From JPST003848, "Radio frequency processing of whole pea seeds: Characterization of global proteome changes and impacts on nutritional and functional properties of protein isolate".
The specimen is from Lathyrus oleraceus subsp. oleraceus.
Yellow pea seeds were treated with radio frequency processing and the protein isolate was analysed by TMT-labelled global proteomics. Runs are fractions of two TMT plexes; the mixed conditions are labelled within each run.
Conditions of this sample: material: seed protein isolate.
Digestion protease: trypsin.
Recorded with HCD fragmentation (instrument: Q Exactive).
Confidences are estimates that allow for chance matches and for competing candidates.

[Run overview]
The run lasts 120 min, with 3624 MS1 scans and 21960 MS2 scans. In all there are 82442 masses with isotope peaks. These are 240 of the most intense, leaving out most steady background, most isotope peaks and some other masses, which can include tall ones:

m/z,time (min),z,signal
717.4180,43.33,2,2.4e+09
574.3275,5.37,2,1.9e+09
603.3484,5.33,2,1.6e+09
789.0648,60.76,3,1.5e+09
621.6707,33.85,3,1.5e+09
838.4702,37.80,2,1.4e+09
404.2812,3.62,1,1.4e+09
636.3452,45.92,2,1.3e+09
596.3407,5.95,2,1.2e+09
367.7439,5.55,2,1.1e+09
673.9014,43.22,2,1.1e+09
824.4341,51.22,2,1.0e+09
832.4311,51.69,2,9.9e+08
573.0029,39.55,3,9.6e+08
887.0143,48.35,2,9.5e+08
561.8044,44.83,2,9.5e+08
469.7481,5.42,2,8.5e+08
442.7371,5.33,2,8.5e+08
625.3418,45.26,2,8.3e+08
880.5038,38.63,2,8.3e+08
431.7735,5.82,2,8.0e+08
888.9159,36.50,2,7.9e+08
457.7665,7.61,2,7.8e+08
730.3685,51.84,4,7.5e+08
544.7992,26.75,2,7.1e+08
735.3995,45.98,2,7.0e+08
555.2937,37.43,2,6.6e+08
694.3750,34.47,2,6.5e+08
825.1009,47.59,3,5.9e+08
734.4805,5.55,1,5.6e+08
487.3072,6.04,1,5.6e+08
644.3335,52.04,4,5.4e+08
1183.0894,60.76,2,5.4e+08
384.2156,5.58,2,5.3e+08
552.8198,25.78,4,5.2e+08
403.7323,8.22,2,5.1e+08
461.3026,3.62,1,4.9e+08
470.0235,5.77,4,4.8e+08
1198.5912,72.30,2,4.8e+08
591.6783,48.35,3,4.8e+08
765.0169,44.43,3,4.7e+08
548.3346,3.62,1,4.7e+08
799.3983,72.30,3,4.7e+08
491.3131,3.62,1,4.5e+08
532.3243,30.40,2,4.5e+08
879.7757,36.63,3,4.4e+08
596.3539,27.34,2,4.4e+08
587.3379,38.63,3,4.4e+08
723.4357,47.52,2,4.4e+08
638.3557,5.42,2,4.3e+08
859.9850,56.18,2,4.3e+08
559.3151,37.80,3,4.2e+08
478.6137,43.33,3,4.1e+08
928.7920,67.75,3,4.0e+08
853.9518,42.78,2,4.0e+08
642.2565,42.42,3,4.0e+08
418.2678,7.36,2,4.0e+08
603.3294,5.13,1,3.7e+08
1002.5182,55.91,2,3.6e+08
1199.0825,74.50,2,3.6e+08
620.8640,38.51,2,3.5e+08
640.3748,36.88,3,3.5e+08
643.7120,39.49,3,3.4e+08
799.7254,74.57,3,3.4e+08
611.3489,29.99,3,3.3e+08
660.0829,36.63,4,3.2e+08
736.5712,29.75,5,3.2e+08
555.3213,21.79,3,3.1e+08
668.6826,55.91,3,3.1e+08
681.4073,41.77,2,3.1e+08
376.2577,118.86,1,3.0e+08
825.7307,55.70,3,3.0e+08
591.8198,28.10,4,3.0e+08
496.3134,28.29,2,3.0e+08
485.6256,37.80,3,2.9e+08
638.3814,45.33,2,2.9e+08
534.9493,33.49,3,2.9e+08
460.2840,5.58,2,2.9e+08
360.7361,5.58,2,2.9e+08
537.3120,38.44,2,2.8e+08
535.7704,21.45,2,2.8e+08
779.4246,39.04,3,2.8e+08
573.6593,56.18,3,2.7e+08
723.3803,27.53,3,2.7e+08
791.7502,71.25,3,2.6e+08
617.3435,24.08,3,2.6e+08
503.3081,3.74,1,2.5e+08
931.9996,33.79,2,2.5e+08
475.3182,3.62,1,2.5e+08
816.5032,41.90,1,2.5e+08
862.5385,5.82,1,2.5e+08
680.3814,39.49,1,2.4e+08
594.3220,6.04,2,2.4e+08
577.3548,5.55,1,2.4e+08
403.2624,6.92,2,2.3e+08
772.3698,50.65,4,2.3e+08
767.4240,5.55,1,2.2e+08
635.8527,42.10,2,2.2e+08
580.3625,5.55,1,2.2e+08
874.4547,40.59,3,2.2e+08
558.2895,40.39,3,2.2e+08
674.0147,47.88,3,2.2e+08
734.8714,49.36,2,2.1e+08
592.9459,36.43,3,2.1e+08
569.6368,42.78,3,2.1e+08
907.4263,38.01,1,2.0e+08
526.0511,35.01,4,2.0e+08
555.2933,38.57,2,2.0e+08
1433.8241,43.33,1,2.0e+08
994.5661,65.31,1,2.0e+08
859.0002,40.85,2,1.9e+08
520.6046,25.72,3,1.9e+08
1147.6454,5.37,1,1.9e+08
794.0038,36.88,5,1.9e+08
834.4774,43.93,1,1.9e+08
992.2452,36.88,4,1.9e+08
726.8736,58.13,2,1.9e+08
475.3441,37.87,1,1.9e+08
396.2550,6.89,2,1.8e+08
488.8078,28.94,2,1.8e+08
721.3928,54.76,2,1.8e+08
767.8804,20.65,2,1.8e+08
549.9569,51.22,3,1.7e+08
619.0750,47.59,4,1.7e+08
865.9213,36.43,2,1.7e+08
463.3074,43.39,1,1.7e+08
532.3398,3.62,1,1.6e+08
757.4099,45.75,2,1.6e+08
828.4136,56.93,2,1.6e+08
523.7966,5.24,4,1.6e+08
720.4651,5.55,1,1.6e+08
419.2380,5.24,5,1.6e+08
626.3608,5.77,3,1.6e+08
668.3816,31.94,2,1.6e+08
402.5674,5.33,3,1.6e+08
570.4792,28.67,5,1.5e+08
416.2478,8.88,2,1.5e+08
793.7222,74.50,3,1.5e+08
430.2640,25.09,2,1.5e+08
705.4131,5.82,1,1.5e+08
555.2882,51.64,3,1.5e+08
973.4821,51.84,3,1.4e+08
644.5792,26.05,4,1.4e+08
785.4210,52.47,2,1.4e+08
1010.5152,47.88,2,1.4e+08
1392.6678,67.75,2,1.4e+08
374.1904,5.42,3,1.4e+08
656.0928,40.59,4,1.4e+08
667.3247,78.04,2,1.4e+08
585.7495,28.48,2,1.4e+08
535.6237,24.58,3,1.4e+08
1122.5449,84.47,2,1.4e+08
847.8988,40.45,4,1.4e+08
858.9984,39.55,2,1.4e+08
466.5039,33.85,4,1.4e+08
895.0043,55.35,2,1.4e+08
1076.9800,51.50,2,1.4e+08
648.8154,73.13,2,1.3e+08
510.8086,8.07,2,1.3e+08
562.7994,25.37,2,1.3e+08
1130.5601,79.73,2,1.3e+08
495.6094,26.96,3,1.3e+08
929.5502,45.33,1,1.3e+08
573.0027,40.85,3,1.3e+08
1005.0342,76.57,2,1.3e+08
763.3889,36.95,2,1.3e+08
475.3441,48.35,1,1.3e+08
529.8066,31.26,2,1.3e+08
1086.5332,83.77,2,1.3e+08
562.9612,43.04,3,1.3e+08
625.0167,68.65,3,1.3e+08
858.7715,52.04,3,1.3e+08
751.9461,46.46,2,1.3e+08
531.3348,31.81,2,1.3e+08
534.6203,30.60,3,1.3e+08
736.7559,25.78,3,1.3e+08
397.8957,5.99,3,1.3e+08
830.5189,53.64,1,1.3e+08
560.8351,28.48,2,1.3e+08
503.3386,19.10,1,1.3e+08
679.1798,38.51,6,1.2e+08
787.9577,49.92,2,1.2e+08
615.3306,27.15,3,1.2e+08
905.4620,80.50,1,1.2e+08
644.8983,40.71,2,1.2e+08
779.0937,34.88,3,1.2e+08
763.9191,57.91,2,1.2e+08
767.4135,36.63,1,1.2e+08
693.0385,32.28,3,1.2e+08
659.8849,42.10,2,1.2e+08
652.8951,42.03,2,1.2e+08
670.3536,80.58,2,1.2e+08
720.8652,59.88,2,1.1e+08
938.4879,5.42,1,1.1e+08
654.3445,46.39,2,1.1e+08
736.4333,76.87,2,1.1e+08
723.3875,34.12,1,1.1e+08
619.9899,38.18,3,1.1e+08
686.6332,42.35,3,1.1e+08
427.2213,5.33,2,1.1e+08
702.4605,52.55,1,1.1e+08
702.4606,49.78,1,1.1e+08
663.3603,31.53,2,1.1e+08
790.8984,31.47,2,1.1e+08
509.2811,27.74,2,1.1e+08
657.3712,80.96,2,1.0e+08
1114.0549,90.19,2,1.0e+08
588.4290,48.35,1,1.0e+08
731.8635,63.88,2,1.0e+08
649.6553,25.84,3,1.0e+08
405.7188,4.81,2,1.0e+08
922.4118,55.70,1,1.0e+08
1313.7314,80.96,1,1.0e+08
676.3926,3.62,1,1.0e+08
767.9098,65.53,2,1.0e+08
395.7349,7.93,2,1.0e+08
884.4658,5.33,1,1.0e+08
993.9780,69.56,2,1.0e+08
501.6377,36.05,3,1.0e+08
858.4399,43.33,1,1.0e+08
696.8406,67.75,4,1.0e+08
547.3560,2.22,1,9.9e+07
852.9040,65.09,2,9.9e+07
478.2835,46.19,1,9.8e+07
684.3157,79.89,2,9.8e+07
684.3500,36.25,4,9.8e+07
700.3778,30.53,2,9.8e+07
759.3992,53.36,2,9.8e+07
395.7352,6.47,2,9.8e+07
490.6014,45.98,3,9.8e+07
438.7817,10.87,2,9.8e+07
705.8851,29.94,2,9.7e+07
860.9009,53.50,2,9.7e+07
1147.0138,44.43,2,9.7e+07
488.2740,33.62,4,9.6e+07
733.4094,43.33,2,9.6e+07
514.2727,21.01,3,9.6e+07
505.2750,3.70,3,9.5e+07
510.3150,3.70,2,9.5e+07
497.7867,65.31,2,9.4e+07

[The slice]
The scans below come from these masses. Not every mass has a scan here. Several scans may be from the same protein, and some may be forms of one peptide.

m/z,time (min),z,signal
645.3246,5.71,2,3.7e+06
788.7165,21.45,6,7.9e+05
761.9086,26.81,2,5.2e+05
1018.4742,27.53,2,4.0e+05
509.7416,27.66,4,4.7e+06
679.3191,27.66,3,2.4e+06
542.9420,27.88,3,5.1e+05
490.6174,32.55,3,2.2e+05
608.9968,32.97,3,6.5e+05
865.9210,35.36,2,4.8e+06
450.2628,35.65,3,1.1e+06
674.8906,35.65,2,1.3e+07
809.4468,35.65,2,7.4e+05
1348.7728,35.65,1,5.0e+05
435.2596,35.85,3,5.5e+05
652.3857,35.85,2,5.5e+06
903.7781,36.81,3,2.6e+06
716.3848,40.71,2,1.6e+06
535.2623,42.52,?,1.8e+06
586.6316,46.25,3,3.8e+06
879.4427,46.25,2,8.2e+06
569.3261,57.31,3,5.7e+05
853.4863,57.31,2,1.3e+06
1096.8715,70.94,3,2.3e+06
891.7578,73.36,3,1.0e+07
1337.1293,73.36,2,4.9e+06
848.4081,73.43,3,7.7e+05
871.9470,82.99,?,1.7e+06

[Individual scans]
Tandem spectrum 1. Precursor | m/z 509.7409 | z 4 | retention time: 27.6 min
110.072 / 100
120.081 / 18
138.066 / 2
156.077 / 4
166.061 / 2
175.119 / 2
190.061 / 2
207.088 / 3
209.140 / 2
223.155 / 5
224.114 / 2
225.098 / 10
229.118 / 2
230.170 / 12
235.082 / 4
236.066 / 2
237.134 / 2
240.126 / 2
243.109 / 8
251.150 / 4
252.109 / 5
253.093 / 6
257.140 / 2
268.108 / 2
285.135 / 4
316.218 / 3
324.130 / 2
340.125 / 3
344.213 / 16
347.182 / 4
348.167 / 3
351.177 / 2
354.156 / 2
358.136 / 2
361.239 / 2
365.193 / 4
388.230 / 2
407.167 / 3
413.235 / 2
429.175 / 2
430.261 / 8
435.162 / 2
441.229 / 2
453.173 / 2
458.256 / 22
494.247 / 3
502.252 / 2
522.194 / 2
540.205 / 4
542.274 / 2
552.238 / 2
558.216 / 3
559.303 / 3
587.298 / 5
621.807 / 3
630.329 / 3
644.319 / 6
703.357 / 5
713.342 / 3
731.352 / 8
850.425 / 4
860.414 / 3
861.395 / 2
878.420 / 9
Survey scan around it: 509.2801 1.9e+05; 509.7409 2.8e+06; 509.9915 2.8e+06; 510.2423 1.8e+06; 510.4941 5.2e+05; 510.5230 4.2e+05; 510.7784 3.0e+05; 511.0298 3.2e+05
Proposed peptides:
#1 [TMT6plex]-NNEGSFHLNHVEADHS (99%)
Annotated peaks: imm H = 110.07, imm F = 120.08, int. HV-CO = 209.14, int. HL-CO = 223.16, int. NH-CO = 224.11, y2-H2O = 225.10, int. VE = 229.12, intact tag = 230.17, int. HV = 237.13, y2 = 243.11, int. HL = 251.15, int. NH = 252.11, int. DH = 253.09, int. FH-CO = 257.14, int. FH = 285.14, a1 = 316.22, int. ADH = 324.13, y3-H2O = 340.13, b1 = 344.21, int. NHV = 351.18, y3 = 358.14, int. HLN = 365.19, y4 = 429.18, a2 = 430.26, b2-NH3 = 441.23, int. EADH = 453.17, b2 = 458.26, int. HLNH = 502.25, y5-H2O = 540.21, y5 = 558.22, a3 = 559.30, b3 = 587.30, b9^2+ = 621.81, b4 = 644.32, a5 = 703.36, b5-H2O = 713.34, b5 = 731.35, a6 = 850.43, b6-H2O = 860.41, b6-NH3 = 861.40, b6 = 878.42

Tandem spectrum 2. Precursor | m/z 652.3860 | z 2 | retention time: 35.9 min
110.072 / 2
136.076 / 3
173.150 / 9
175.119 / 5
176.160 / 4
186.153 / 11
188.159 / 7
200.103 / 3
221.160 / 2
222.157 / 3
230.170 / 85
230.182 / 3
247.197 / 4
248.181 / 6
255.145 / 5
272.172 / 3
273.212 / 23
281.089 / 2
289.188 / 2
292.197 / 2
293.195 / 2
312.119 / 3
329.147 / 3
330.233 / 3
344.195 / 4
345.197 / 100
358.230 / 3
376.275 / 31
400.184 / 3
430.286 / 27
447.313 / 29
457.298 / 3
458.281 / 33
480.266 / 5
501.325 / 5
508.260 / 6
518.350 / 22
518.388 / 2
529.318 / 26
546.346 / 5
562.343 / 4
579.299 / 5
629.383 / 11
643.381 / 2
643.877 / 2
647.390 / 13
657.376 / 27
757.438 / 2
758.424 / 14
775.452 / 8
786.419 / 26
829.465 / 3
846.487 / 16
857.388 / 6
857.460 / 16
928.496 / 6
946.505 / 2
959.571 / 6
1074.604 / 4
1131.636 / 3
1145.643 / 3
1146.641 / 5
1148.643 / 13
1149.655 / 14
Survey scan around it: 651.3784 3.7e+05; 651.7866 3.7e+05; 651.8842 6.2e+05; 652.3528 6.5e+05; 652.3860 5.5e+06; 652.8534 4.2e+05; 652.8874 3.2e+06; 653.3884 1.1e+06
Proposed peptides:
#1 [TMT6plex]-DIAQEAAK[TMT6plex] (99%)
Annotated peaks: int. AQ = 200.10, intact tag = 230.17, int. AQE = 329.15, b1 = 345.20, y1 = 376.28, int. AQEA = 400.18, a2 = 430.29, y2 = 447.31, b2 = 458.28, a3 = 501.33, y3 = 518.35, b3 = 529.32, y4-H2O = 629.38, precursor-H2O^2+ = 643.38, precursor-NH3^2+ = 643.88, y4 = 647.39, b4 = 657.38, y5-H2O = 757.44, y5-NH3 = 758.42, y5 = 775.45, b5 = 786.42, y6-NH3 = 829.47, y6 = 846.49, b6 = 857.46, b7 = 928.50, y7 = 959.57

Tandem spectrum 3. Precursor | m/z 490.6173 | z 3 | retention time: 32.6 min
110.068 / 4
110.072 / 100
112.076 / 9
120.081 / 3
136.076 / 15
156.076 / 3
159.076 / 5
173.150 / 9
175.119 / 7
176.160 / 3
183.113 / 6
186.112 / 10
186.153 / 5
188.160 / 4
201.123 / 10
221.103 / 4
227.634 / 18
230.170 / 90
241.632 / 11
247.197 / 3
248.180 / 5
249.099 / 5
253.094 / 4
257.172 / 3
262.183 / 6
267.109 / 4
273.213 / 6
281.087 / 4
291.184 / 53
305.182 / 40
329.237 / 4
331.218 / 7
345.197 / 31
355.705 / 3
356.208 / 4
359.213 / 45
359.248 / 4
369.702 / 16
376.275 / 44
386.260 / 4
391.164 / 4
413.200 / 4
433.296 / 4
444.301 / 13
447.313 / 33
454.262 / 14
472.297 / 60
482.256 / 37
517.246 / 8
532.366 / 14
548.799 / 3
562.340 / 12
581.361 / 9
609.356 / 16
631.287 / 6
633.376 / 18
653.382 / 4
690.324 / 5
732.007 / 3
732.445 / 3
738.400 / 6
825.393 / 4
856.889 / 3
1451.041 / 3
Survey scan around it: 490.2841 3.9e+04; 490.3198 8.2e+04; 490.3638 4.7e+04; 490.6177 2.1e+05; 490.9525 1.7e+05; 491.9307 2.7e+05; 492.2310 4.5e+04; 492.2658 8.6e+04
Proposed peptides:
#1 [TMT6plex]-ELHEVADAK[TMT6plex] (99%)
Annotated peaks: imm H = 110.07, intact tag = 230.17, int. HE-H2O = 249.10, int. HE = 267.11, b3^2+ = 305.18, a1 = 331.22, b1 = 359.21, y1-NH3 = 359.25, b4^2+ = 369.70, y1 = 376.28, a2 = 444.30, y2 = 447.31, b2 = 472.30, y3 = 562.34, a3 = 581.36, b3 = 609.36, y4 = 633.38, y5 = 732.45, b4 = 738.40

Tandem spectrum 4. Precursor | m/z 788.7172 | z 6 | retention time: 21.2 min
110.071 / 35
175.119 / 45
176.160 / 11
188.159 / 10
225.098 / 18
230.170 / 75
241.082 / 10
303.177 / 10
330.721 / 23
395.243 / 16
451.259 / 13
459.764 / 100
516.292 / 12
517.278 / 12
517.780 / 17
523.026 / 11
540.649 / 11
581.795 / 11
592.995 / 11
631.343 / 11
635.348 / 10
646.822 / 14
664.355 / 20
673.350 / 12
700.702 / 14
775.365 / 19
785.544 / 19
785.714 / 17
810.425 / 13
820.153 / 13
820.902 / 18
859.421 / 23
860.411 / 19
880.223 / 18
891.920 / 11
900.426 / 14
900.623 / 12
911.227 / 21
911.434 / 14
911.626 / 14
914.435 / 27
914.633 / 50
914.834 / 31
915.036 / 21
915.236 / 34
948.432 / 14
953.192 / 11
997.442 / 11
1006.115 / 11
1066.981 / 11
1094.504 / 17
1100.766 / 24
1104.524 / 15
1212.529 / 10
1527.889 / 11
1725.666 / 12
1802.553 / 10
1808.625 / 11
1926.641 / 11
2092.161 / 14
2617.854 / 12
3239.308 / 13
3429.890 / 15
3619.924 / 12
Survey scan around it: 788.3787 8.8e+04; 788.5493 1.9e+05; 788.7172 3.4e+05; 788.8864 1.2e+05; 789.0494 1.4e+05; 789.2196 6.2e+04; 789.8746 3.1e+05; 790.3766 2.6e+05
Proposed peptides: no peptide assigned

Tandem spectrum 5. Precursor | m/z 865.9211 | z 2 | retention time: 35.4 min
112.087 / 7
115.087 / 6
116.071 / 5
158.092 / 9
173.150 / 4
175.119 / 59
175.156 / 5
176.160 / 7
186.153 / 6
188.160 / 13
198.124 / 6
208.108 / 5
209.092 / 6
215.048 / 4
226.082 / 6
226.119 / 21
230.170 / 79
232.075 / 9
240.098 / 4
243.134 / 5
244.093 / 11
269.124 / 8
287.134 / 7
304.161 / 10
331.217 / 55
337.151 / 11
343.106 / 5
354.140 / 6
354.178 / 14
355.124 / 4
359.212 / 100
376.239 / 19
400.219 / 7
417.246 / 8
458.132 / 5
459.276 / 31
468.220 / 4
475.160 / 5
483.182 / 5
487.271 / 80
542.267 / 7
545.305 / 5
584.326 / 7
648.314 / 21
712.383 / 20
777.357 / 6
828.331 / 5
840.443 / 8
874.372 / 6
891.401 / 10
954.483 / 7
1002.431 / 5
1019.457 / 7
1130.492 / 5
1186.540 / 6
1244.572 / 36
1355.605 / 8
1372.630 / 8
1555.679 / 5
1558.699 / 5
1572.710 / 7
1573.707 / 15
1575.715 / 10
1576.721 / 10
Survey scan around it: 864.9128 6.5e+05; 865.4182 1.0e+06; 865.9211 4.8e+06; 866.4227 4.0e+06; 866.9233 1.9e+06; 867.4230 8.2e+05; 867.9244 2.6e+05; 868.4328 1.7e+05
Proposed peptides: unidentified

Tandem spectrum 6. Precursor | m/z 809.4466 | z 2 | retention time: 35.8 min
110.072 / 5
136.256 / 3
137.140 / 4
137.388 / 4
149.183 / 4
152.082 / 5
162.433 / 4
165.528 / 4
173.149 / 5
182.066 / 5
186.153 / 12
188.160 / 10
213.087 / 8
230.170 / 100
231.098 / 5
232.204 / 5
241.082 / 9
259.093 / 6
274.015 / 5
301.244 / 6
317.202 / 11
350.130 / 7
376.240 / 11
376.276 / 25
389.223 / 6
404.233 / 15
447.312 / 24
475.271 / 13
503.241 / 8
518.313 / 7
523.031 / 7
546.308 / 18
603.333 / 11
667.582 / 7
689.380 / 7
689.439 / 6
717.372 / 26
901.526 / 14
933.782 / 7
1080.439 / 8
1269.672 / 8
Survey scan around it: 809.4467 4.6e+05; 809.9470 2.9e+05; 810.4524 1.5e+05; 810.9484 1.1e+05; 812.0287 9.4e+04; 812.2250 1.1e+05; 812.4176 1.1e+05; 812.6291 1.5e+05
Proposed peptides:
#1 [TMT6plex]-SSAAGNPDEIAK[TMT6plex] (99%)
Annotated peaks: intact tag = 230.17, b1 = 317.20, a2 = 376.24, y1 = 376.28, b2 = 404.23, y2 = 447.31, b3 = 475.27, a4 = 518.31, b4 = 546.31, b5 = 603.33, a6 = 689.38, y4 = 689.44, b6 = 717.37, y6 = 901.53

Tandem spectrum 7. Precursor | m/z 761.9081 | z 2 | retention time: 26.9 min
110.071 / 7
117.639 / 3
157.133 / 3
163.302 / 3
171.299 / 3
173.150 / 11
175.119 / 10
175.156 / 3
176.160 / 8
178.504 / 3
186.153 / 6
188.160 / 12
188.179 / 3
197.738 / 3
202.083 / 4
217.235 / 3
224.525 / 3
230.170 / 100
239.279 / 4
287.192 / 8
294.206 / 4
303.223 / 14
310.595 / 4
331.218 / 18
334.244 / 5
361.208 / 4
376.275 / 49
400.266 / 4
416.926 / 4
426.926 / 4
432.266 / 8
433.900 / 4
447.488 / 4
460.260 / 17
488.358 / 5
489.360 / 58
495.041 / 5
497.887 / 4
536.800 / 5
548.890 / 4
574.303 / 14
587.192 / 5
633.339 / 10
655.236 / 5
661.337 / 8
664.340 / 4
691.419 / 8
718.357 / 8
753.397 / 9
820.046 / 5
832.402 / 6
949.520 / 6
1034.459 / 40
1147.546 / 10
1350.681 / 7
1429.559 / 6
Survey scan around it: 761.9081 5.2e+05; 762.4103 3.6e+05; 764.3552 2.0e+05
Proposed peptides:
#1 [TMT6plex]-TENSGNSDIK[TMT6plex] (99%)
Annotated peaks: int. NS = 202.08, intact tag = 230.17, a1 = 303.22, b1 = 331.22, y1 = 376.28, a2 = 432.27, b2 = 460.26, y2 = 489.36, b3 = 574.30, a4 = 633.34, b4 = 661.34, y4 = 691.42, b5 = 718.36, precursor-NH3^2+ = 753.40, b6 = 832.40, y7 = 949.52, b8 = 1034.46, b9 = 1147.55

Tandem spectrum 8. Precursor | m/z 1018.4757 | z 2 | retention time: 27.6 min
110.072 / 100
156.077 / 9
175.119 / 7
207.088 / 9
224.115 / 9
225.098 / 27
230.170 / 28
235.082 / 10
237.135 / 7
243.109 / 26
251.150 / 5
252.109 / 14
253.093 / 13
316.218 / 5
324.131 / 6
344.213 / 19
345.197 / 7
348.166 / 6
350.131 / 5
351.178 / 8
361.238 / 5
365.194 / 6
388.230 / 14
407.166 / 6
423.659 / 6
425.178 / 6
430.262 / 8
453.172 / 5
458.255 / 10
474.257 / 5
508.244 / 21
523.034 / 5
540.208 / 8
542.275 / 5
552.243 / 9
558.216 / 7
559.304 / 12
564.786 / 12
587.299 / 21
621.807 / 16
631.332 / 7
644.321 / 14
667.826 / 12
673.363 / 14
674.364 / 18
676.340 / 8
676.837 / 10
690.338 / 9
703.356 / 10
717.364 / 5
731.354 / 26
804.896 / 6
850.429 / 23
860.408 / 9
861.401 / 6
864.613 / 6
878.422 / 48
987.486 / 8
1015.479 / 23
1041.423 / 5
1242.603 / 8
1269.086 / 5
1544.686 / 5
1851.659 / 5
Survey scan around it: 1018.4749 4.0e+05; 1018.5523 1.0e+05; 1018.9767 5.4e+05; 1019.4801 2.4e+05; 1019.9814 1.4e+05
Same neutral mass as scan 1, at another charge and at about the same time. The peaks in common include that scan's b2, b3, b4, b5, b6, b9^2+, y2 and y5.
Proposed peptides:
#1 [TMT6plex]-NNEGSFHLNHVEADHS (99%)
Annotated peaks: imm H = 110.07, int. NH-CO = 224.12, y2-H2O = 225.10, intact tag = 230.17, int. HV = 237.14, y2 = 243.11, int. HL = 251.15, int. NH = 252.11, int. DH = 253.09, a1 = 316.22, int. ADH = 324.13, b1 = 344.21, int. NHV = 351.18, int. HLN = 365.19, a2 = 430.26, int. EADH = 453.17, b2 = 458.26, y5-H2O = 540.21, y5 = 558.22, a3 = 559.30, b8^2+ = 564.79, b3 = 587.30, b9^2+ = 621.81, b4 = 644.32, b10^2+ = 690.34, a5 = 703.36, b5 = 731.35, a6 = 850.43, b6-H2O = 860.41, b6-NH3 = 861.40, b6 = 878.42, a7 = 987.49, b7 = 1015.48, b9 = 1242.60

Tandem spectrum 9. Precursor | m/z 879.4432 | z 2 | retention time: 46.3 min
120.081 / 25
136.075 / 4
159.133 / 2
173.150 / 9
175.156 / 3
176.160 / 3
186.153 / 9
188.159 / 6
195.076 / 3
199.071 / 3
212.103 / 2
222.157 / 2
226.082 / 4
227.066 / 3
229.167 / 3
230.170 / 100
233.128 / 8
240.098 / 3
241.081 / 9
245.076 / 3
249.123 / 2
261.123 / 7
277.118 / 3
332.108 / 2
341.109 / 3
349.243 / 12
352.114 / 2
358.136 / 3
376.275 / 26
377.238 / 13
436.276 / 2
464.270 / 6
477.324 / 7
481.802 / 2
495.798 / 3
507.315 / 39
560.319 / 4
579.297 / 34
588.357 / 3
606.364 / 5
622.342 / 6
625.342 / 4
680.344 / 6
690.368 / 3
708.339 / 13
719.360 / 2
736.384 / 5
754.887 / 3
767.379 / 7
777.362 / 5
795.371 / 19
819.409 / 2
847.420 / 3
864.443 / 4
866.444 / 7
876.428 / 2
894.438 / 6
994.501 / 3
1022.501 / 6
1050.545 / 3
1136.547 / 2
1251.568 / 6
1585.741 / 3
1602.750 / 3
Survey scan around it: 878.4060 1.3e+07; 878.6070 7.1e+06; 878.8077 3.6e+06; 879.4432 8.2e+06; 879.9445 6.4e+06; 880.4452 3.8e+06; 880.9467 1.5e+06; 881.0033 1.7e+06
Proposed peptides:
#1 [TMT6plex]-FSDESVQNDMK[TMT6plex] (99%)
Annotated peaks: imm F = 120.08, int. DE-H2O = 227.07, intact tag = 230.17, int. DE = 245.08, int. SDE = 332.11, a1 = 349.24, int. QND = 358.14, y1 = 376.28, b1 = 377.24, a2 = 436.28, b2 = 464.27, y2 = 507.32, b3 = 579.30, y3 = 622.34, a4 = 680.34, b4 = 708.34, y4-NH3 = 719.36, y4 = 736.38, a5 = 767.38, b5-H2O = 777.36, b5 = 795.37, y5-NH3 = 847.42, y5 = 864.44, a6 = 866.44, b6-H2O = 876.43, b6 = 894.44, a7 = 994.50, b7 = 1022.50, y7 = 1050.55, b8 = 1136.55, b9 = 1251.57

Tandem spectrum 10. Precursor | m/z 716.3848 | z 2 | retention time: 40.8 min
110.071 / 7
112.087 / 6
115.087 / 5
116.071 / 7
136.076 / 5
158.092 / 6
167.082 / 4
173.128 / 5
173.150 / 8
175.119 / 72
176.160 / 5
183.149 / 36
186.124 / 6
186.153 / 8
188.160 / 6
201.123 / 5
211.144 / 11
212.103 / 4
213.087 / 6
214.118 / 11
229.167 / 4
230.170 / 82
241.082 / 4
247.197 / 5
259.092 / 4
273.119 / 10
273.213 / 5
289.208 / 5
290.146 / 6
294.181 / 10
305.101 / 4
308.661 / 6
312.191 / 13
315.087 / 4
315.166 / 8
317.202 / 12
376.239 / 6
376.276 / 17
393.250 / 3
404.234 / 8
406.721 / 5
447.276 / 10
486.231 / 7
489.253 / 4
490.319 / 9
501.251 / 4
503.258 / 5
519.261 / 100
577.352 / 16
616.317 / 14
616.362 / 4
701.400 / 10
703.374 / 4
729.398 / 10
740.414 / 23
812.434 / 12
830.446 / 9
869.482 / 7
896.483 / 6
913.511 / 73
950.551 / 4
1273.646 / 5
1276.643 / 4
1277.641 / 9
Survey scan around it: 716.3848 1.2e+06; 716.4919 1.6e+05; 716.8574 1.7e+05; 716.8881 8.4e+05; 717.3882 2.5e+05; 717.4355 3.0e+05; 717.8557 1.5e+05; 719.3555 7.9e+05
Proposed peptides:
#1 [TMT6plex]-SSDPITVNVDR (99%)
Annotated peaks: imm R-NH3 = 112.09, y1-NH3 = 158.09, int. TV-CO = 173.13, y1 = 175.12, int. PI-CO = 183.15, int. VN-CO = 186.12, int. TV = 201.12, int. PI = 211.14, int. DP = 213.09, int. VN = 214.12, intact tag = 230.17, y2-NH3 = 273.12, a1 = 289.21, y2 = 290.15, int. PIT-H2O = 294.18, int. PIT = 312.19, int. TVN = 315.17, b1 = 317.20, a2 = 376.24, b2 = 404.23, y4-NH3 = 486.23, b3-H2O = 501.25, y4 = 503.26, b3 = 519.26, b4 = 616.32, a5 = 701.40, y6 = 703.37, b5 = 729.40, b6-H2O = 812.43, b6 = 830.45, y8-NH3 = 896.48, y8 = 913.51

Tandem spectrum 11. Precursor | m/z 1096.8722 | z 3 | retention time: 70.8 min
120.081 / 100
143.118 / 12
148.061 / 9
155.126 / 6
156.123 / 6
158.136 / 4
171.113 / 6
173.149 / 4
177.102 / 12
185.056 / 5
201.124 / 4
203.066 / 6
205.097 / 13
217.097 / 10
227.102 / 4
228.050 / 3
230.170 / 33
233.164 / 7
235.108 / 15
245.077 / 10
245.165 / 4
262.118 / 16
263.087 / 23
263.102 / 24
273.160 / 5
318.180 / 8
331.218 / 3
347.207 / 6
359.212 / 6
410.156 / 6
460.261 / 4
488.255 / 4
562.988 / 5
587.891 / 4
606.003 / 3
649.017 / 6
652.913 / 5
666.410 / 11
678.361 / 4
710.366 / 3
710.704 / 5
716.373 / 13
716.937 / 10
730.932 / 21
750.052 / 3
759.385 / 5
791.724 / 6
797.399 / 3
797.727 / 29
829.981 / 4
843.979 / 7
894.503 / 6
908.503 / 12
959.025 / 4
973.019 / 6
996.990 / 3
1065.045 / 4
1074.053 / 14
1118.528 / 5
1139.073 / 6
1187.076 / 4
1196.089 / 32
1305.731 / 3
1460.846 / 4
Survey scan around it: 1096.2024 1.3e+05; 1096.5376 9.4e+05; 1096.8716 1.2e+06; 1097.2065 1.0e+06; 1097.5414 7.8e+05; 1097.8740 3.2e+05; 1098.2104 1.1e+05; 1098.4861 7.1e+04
Proposed peptides:
#1 [TMT6plex]-EEK[TMT6plex]K[TMT6plex]EEPEEESDEDIGFGLFDE picked at isotope +1 (99%)
Annotated peaks: imm F = 120.08, int. IG-CO = 143.12, y1 = 148.06, int. IG = 171.11, int. GF-CO = 177.10, int. SD-H2O = 185.06, int. SD = 203.07, int. GF = 205.10, int. EP = 227.10, intact tag = 230.17, int. FD-CO = 235.11, y2-H2O = 245.08, int. GFG = 262.12, y2 = 263.09, int. FD = 263.10, int. IGF = 318.18, a1 = 331.22, b1 = 359.21, y3 = 410.16, a2 = 460.26, b2 = 488.26, b5^2+ = 666.41, b6^2+ = 730.93, b8^2+ = 843.98, b9^2+ = 908.50, b10^2+ = 973.02, b12-H2O^2+ = 1065.05, b12^2+ = 1074.05, b14-H2O^2+ = 1187.08, b14^2+ = 1196.09, b6 = 1460.85

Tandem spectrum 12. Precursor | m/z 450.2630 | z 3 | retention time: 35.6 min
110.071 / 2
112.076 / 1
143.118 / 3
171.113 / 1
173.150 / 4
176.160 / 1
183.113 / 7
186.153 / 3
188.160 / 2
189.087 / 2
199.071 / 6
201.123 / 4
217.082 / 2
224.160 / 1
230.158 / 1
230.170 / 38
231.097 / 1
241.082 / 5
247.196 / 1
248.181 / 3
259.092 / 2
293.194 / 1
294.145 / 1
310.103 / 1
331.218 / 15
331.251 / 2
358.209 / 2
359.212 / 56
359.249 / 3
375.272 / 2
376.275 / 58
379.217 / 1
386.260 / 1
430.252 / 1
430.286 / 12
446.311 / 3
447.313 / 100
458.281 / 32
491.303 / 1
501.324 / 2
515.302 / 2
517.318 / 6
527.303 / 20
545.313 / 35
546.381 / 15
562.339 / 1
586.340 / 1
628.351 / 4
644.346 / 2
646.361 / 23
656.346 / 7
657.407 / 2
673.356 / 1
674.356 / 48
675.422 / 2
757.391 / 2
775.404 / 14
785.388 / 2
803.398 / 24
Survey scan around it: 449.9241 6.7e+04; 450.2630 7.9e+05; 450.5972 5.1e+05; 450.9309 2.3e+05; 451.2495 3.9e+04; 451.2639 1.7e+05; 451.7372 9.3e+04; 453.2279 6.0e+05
Proposed peptides:
#1 [TMT6plex]-EVSEEVAK[TMT6plex] (99%)
Annotated peaks: int. VA-CO = 143.12, int. VA = 171.11, int. SE-CO = 189.09, int. SE-H2O = 199.07, int. SE = 217.08, y2^2+ = 224.16, intact tag = 230.17, int. EE-CO = 231.10, int. EE-H2O = 241.08, int. EE = 259.09, a1 = 331.22, b1 = 359.21, y1-NH3 = 359.25, y1 = 376.28, a2 = 430.29, y2 = 447.31, b2 = 458.28, a3 = 517.32, b3-H2O = 527.30, b3 = 545.31, y3 = 546.38, a4 = 646.36, b4-H2O = 656.35, y4-H2O = 657.41, b4 = 674.36, y4 = 675.42, a5 = 775.40, b5-H2O = 785.39, b5 = 803.40

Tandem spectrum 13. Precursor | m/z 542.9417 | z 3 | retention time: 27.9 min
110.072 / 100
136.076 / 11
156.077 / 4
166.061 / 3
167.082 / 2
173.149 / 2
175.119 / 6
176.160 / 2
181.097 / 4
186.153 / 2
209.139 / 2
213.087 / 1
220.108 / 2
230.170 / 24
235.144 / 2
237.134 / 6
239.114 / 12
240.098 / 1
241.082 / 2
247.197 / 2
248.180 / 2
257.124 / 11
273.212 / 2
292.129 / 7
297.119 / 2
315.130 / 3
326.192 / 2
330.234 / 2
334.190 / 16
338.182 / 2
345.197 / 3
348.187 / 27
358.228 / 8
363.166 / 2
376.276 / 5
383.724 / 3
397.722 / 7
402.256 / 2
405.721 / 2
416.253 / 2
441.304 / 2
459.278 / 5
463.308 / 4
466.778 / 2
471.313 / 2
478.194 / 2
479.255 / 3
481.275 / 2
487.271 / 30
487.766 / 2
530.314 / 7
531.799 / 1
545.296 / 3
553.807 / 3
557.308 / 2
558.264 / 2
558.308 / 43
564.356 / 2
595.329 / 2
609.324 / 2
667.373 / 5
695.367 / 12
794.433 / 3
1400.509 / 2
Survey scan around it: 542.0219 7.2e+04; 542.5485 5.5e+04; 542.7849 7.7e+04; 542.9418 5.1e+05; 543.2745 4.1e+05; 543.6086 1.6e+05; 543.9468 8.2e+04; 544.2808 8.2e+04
Proposed peptides:
#1 [TMT6plex]-QEAHVYQADVHT (99%)
Annotated peaks: imm H = 110.07, imm Y = 136.08, int. HV-CO = 209.14, intact tag = 230.17, int. HV = 237.13, y2-H2O = 239.11, y2 = 257.12, int. YQ = 292.13, int. QAD = 315.13, a1 = 330.23, y3-H2O = 338.18, b4^2+ = 348.19, b1 = 358.23, int. YQA = 363.17, b5^2+ = 397.72, a2 = 459.28, int. YQAD = 478.19, b6^2+ = 479.26, b2 = 487.27, a3 = 530.31, b3 = 558.31, a4 = 667.37, b4 = 695.37, b5 = 794.43

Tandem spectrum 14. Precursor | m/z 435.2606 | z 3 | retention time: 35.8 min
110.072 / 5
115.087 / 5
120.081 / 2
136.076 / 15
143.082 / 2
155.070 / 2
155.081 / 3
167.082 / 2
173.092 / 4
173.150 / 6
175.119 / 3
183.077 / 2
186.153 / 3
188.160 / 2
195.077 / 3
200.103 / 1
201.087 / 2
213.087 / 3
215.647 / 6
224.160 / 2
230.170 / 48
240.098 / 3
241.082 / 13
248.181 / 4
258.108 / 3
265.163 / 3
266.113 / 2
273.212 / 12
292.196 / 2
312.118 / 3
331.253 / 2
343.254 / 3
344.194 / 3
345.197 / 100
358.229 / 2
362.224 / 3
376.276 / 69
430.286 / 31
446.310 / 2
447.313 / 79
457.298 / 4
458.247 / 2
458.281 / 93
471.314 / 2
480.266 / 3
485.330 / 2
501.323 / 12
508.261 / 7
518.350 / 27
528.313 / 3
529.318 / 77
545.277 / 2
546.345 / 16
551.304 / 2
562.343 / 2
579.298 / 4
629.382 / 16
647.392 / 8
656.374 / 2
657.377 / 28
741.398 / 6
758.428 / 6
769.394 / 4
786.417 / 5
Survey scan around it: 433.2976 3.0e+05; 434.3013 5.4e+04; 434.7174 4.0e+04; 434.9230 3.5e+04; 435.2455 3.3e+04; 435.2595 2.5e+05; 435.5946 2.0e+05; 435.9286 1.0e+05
The same neutral mass as scan 2, in a different charge state and at about the same time. The peaks in common include that scan's b2, b3, b4, b5, y1, y2, y3 and y4.
Proposed peptides:
#1 [TMT6plex]-DIAQEAAK[TMT6plex] (99%)
Annotated peaks: int. AA-CO = 115.09, int. AA = 143.08, int. EA-CO = 173.09, int. EA-H2O = 183.08, int. AQ = 200.10, int. EA = 201.09, y2-NH3^2+ = 215.65, y2^2+ = 224.16, intact tag = 230.17, int. QE-H2O = 240.10, int. QE = 258.11, b1 = 345.20, y1 = 376.28, a2 = 430.29, y2 = 447.31, b2 = 458.28, a3 = 501.32, y3 = 518.35, b3 = 529.32, y4-H2O = 629.38, y4 = 647.39, b4 = 657.38, y5-NH3 = 758.43, b5-NH3 = 769.39, b5 = 786.42

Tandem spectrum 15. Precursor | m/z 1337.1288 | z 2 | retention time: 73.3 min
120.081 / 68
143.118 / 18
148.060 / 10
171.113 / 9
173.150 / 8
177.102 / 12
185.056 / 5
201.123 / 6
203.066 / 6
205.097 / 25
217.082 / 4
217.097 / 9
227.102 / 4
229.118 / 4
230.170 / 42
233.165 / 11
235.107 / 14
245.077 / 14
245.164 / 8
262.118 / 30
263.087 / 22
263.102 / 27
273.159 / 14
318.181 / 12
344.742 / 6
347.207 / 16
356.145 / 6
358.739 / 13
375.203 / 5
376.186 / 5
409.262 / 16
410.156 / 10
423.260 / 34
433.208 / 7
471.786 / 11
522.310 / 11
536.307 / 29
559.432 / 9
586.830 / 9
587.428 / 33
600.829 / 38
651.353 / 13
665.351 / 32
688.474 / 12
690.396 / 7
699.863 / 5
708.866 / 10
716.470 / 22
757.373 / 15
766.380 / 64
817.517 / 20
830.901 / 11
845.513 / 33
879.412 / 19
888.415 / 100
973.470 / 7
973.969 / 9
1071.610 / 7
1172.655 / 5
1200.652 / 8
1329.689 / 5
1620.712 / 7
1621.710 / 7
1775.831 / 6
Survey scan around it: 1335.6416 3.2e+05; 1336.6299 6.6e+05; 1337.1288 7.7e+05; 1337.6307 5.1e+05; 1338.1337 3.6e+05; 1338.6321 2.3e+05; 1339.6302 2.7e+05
Proposed peptides:
#1 [TMT6plex]-K[TMT6plex]EEPEEESDEDIGFGLFDE picked at isotope +1 (99%)
Annotated peaks: imm F = 120.08, int. IG-CO = 143.12, y1 = 148.06, int. IG = 171.11, int. GF-CO = 177.10, int. SD-H2O = 185.06, int. DI-CO = 201.12, int. SD = 203.07, int. GF = 205.10, int. ES = 217.08, int. EP = 227.10, int. DI = 229.12, intact tag = 230.17, int. FD-CO = 235.11, y2-H2O = 245.08, int. GFG = 262.12, y2 = 263.09, int. FD = 263.10, int. IGF = 318.18, int. EEP = 356.15, int. IGFG = 375.20, int. LFD = 376.19, y3 = 410.16, int. DIGF = 433.21, a1 = 559.43, b1 = 587.43, a2 = 688.47, b2 = 716.47, b9-H2O^2+ = 757.37, b9^2+ = 766.38, a3 = 817.52, b10^2+ = 830.90, b3 = 845.51, b11^2+ = 888.42, b13^2+ = 973.47, b13^2+ M+1 = 973.97, b5 = 1071.61, a6 = 1172.66, b6 = 1200.65, b7 = 1329.69, b11 = 1775.83

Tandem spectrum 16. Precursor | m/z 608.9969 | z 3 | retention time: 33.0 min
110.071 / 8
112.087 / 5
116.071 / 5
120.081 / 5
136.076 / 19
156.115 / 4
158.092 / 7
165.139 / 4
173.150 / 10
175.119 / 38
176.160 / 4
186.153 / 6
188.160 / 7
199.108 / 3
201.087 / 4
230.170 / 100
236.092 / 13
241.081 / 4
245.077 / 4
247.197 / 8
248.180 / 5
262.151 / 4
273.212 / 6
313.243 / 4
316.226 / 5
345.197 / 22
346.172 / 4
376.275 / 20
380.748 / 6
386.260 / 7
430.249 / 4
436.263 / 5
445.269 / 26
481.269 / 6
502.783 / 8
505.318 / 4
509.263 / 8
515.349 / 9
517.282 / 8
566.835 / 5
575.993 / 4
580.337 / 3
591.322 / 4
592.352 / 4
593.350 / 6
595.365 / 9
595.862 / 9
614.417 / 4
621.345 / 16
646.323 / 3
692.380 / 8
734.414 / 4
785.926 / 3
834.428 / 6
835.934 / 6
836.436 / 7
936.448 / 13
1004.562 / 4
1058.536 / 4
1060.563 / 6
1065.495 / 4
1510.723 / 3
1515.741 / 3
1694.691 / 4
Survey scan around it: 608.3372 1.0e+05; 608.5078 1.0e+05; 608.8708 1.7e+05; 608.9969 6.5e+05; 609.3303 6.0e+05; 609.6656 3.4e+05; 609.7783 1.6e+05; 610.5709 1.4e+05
Proposed peptides:
#1 [TMT6plex]-YK[Succinyl]AEDEEVK[TMT6plex]R (90%)
Annotated peaks: imm R-NH3 = 112.09, imm Y = 136.08, y1-NH3 = 158.09, y1 = 175.12, intact tag = 230.17, y3^2+ = 316.23, y4^2+ = 380.75, y5-H2O^2+ = 436.26, y5^2+ = 445.27, y6^2+ = 502.78, y2-NH3 = 515.35, a2 = 593.35, y3-NH3 = 614.42, b2 = 621.35, b3 = 692.38, b5 = 936.45, y6 = 1004.56, b6 = 1065.50

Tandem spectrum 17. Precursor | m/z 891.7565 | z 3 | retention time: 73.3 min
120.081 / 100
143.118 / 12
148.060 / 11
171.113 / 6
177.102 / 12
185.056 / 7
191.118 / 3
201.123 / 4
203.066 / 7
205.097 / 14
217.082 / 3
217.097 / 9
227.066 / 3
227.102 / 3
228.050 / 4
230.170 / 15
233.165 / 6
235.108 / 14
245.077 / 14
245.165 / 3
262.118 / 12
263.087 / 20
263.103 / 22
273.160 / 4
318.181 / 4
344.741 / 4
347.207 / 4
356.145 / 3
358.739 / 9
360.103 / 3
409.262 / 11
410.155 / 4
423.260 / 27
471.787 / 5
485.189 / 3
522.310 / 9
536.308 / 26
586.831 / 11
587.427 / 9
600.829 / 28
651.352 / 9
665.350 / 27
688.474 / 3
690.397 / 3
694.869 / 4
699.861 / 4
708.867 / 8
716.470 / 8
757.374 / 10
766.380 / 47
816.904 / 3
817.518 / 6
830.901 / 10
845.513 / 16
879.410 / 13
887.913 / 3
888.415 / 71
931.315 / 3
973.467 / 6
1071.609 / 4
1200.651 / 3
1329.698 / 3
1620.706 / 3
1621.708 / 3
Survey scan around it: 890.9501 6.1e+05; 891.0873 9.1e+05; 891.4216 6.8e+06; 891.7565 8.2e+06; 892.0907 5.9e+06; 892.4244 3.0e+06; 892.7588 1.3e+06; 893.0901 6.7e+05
Proposed peptides:
#1 [TMT6plex]-K[TMT6plex]EEPEEESDEDIGFGLFDE picked at isotope +1 (99%)
Annotated peaks: imm F = 120.08, int. IG-CO = 143.12, y1 = 148.06, int. IG = 171.11, int. GF-CO = 177.10, int. SD-H2O = 185.06, int. SD = 203.07, int. GF = 205.10, int. ES = 217.08, int. EP = 227.10, intact tag = 230.17, int. FD-CO = 235.11, y2-H2O = 245.08, int. GFG = 262.12, y2 = 263.09, int. FD = 263.10, int. IGF = 318.18, int. EEP = 356.15, b2^2+ = 358.74, int. DED = 360.10, y3 = 410.16, b3^2+ = 423.26, b4^2+ = 471.79, int. EEPE = 485.19, b5^2+ = 536.31, b1 = 587.43, b6^2+ = 600.83, b7^2+ = 665.35, a2 = 688.47, b8-H2O^2+ = 699.86, b8^2+ = 708.87, b2 = 716.47, b9-H2O^2+ = 757.37, b9^2+ = 766.38, a3 = 817.52, b10^2+ = 830.90, b3 = 845.51, b11^2+ = 888.42, b13^2+ = 973.47, b5 = 1071.61, b6 = 1200.65, b7 = 1329.70

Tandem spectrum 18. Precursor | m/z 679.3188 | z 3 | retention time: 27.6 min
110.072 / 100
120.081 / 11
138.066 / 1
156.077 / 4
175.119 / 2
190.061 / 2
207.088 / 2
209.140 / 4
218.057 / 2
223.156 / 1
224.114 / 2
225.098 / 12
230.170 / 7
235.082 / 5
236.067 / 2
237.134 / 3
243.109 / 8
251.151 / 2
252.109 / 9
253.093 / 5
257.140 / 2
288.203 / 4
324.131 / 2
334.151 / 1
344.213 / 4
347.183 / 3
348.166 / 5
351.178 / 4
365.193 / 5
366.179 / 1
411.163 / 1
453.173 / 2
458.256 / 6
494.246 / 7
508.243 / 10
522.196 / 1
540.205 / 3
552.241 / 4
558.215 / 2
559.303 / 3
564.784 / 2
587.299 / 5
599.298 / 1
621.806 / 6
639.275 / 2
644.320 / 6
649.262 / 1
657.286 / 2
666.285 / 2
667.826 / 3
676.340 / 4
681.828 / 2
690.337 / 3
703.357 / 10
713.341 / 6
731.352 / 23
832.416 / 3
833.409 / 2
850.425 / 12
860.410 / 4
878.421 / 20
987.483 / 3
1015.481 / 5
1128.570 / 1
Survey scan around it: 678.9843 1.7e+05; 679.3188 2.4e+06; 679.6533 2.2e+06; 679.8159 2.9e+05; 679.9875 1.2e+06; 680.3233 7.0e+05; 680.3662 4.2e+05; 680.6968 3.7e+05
The same neutral mass as scan 1, in a different charge state and at about the same time. Recurring here: scan 1's b2, b3, b4, b5, b6, b9^2+, y2 and y5.
Proposed peptides:
#1 [TMT6plex]-NNEGSFHLNHVEADHS (99%)
Annotated peaks: imm H = 110.07, imm F = 120.08, int. HV-CO = 209.14, int. HL-CO = 223.16, int. NH-CO = 224.11, y2-H2O = 225.10, intact tag = 230.17, int. HV = 237.13, y2 = 243.11, int. HL = 251.15, int. NH = 252.11, int. DH = 253.09, int. ADH = 324.13, b1 = 344.21, int. HVE-H2O = 348.17, int. NHV = 351.18, int. HLN = 365.19, int. HVE = 366.18, y4-H2O = 411.16, int. EADH = 453.17, b2 = 458.26, b7^2+ = 508.24, y5-H2O = 540.21, y5 = 558.22, a3 = 559.30, b8^2+ = 564.78, b3 = 587.30, b9^2+ = 621.81, y6-H2O = 639.28, b4 = 644.32, y6 = 657.29, b10-NH3^2+ = 681.83, b10^2+ = 690.34, a5 = 703.36, b5-H2O = 713.34, b5 = 731.35, a6 = 850.43, b6-H2O = 860.41, b6 = 878.42, a7 = 987.48, b7 = 1015.48, b8 = 1128.57

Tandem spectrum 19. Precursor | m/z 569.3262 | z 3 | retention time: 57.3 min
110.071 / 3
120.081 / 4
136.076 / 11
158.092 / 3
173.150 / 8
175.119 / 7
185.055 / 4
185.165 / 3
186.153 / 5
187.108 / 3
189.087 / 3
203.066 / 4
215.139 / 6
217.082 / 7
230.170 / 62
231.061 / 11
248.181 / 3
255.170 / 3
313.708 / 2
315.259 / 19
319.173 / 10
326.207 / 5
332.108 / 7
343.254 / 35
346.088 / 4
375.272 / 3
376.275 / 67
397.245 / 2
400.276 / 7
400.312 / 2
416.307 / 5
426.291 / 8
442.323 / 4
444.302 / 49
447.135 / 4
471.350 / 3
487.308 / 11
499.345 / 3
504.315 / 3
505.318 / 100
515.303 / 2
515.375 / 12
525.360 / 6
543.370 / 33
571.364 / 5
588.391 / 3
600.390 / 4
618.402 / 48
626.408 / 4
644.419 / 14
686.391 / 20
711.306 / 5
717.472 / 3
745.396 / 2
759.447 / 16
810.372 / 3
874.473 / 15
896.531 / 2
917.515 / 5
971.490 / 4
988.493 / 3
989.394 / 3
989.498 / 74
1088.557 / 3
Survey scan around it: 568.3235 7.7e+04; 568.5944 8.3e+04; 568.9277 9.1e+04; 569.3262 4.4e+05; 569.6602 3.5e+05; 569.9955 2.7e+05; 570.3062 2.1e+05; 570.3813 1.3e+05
Proposed peptides:
#1 [TMT6plex]-LTVTDDDVIEK[TMT6plex] (99%)
Annotated peaks: int. TD-CO = 189.09, int. DD-CO = 203.07, int. TD = 217.08, intact tag = 230.17, int. DD = 231.06, a1 = 315.26, int. TDD = 332.11, b1 = 343.25, int. DDD = 346.09, y1 = 376.28, a2 = 416.31, b2-H2O = 426.29, b2 = 444.30, int. TDDD = 447.14, y2-H2O = 487.31, y2 = 505.32, a3 = 515.38, b3-H2O = 525.36, b3 = 543.37, y3-H2O = 600.39, y3 = 618.40, b4-H2O = 626.41, b4 = 644.42, y4 = 717.47, b5 = 759.45, b6 = 874.47, b7-H2O = 971.49, b7 = 989.50, b8 = 1088.56

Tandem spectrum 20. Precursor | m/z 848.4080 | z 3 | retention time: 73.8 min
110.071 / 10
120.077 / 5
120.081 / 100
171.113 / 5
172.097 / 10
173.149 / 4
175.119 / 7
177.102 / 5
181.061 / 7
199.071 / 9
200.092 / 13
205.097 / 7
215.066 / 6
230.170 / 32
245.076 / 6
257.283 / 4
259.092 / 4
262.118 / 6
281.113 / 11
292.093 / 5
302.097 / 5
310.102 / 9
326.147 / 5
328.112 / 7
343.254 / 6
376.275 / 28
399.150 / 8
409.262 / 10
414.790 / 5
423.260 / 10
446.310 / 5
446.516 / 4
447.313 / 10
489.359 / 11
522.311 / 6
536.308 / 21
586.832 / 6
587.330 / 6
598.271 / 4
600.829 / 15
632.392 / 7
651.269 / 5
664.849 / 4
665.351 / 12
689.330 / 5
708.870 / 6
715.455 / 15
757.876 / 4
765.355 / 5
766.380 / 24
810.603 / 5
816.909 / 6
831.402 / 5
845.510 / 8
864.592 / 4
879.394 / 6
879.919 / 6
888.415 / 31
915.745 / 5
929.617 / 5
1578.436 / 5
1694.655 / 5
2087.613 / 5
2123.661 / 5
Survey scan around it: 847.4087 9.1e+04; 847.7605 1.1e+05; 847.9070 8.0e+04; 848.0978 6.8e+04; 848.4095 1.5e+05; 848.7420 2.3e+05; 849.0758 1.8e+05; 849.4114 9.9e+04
Proposed peptides:
#1 [TMT6plex]-K[TMT6plex]EEPEEESDEDIGFGLFD (90%)
Annotated peaks: imm F = 120.08, int. IG = 171.11, int. GF-CO = 177.10, int. GF = 205.10, intact tag = 230.17, int. DE = 245.08, int. EE = 259.09, int. GFG = 262.12, y2 = 281.11, b3^2+ = 423.26, b5^2+ = 536.31, b6^2+ = 600.83, b7^2+ = 665.35, b8^2+ = 708.87, b9^2+ = 766.38, b3 = 845.51, b11^2+ = 888.42

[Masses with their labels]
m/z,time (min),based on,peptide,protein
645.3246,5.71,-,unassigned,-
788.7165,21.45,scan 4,unassigned,-
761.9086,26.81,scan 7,[TMT6plex]-TENSGNSDIK[TMT6plex],Protein disulfide-isomerase (A0A9D4VVN5)
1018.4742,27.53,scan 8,[TMT6plex]-NNEGSFHLNHVEADHS,Cysteine proteinase inhibitor (A0A9D4XGY3)
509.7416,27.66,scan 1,[TMT6plex]-NNEGSFHLNHVEADHS,Cysteine proteinase inhibitor (A0A9D4XGY3)
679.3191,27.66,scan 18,[TMT6plex]-NNEGSFHLNHVEADHS,Cysteine proteinase inhibitor (A0A9D4XGY3)
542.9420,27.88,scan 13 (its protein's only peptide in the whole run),[TMT6plex]-QEAHVYQADVHT,Beta-galactosidase (A0A9D4VLY0) (rests on one peptide)
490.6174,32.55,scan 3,[TMT6plex]-ELHEVADAK[TMT6plex],Cysteine proteinase inhibitor (A0A9D4XGY3)
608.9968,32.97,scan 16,[TMT6plex]-YK[Succinyl]AEDEEVK[TMT6plex]R,hsp70
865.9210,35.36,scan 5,unassigned,-
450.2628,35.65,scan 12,[TMT6plex]-EVSEEVAK[TMT6plex],60S acidic ribosomal protein P0 (A0A9D4Y705)
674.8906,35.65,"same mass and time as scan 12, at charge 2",[TMT6plex]-EVSEEVAK[TMT6plex],60S acidic ribosomal protein P0 (A0A9D4Y705)
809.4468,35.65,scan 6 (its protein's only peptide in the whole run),[TMT6plex]-SSAAGNPDEIAK[TMT6plex],PFP-BETA (rests on one peptide)
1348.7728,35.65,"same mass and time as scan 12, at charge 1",[TMT6plex]-EVSEEVAK[TMT6plex],60S acidic ribosomal protein P0 (A0A9D4Y705)
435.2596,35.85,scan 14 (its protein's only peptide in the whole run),[TMT6plex]-DIAQEAAK[TMT6plex],Large ribosomal subunit protein eL24 (A0A9D4W684) (rests on one peptide)
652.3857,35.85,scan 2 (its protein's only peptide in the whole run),[TMT6plex]-DIAQEAAK[TMT6plex],Large ribosomal subunit protein eL24 (A0A9D4W684) (rests on one peptide)
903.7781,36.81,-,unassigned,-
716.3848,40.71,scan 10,[TMT6plex]-SSDPITVNVDR,Protein disulfide-isomerase (A0A9D4VVN5)
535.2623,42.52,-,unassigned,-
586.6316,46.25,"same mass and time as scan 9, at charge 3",[TMT6plex]-FSDESVQNDMK[TMT6plex],hsp70
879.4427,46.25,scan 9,[TMT6plex]-FSDESVQNDMK[TMT6plex],hsp70
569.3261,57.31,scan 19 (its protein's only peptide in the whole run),[TMT6plex]-LTVTDDDVIEK[TMT6plex],E1 ubiquitin-activating enzyme (A0A9D4YDA1) (rests on one peptide)
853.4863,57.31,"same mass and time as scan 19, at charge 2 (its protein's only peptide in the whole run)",[TMT6plex]-LTVTDDDVIEK[TMT6plex],E1 ubiquitin-activating enzyme (A0A9D4YDA1) (rests on one peptide)
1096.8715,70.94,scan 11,[TMT6plex]-EEK[TMT6plex]K[TMT6plex]EEPEEESDEDIGFGLFDE picked at isotope +1,60S acidic ribosomal protein P0 (A0A9D4Y705)
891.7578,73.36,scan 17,[TMT6plex]-K[TMT6plex]EEPEEESDEDIGFGLFDE picked at isotope +1,60S acidic ribosomal protein P0 (A0A9D4Y705)
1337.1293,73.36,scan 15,[TMT6plex]-K[TMT6plex]EEPEEESDEDIGFGLFDE picked at isotope +1,60S acidic ribosomal protein P0 (A0A9D4Y705)
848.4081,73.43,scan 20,[TMT6plex]-K[TMT6plex]EEPEEESDEDIGFGLFD,60S acidic ribosomal protein P0 (A0A9D4Y705)
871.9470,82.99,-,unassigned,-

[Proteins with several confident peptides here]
- Scans 1, 3, 8 and 18: 2 peptides of Cysteine proteinase inhibitor (KIW84_044763, A0A9D4XGY3). These scans cover residues 190-198 and 230-245 of its 245 residues.
- Scans 7 and 10: 2 peptides of Protein disulfide-isomerase (KIW84_076133, A0A9D4VVN5). These scans cover residues 523-533 and 561-570 of its 583 residues.
- Scans 9 and 16: 2 peptides of Heat shock protein hsp70 (hsp70, Q40980). These scans cover residues 80-90 and 530-539 of its 648 residues.
- Scans 11, 12, 15, 17 and 20: 4 peptides of 60S acidic ribosomal protein P0 (KIW84_021144, A0A9D4Y705). These scans cover residues 100-107 and 299-320 of its 320 residues.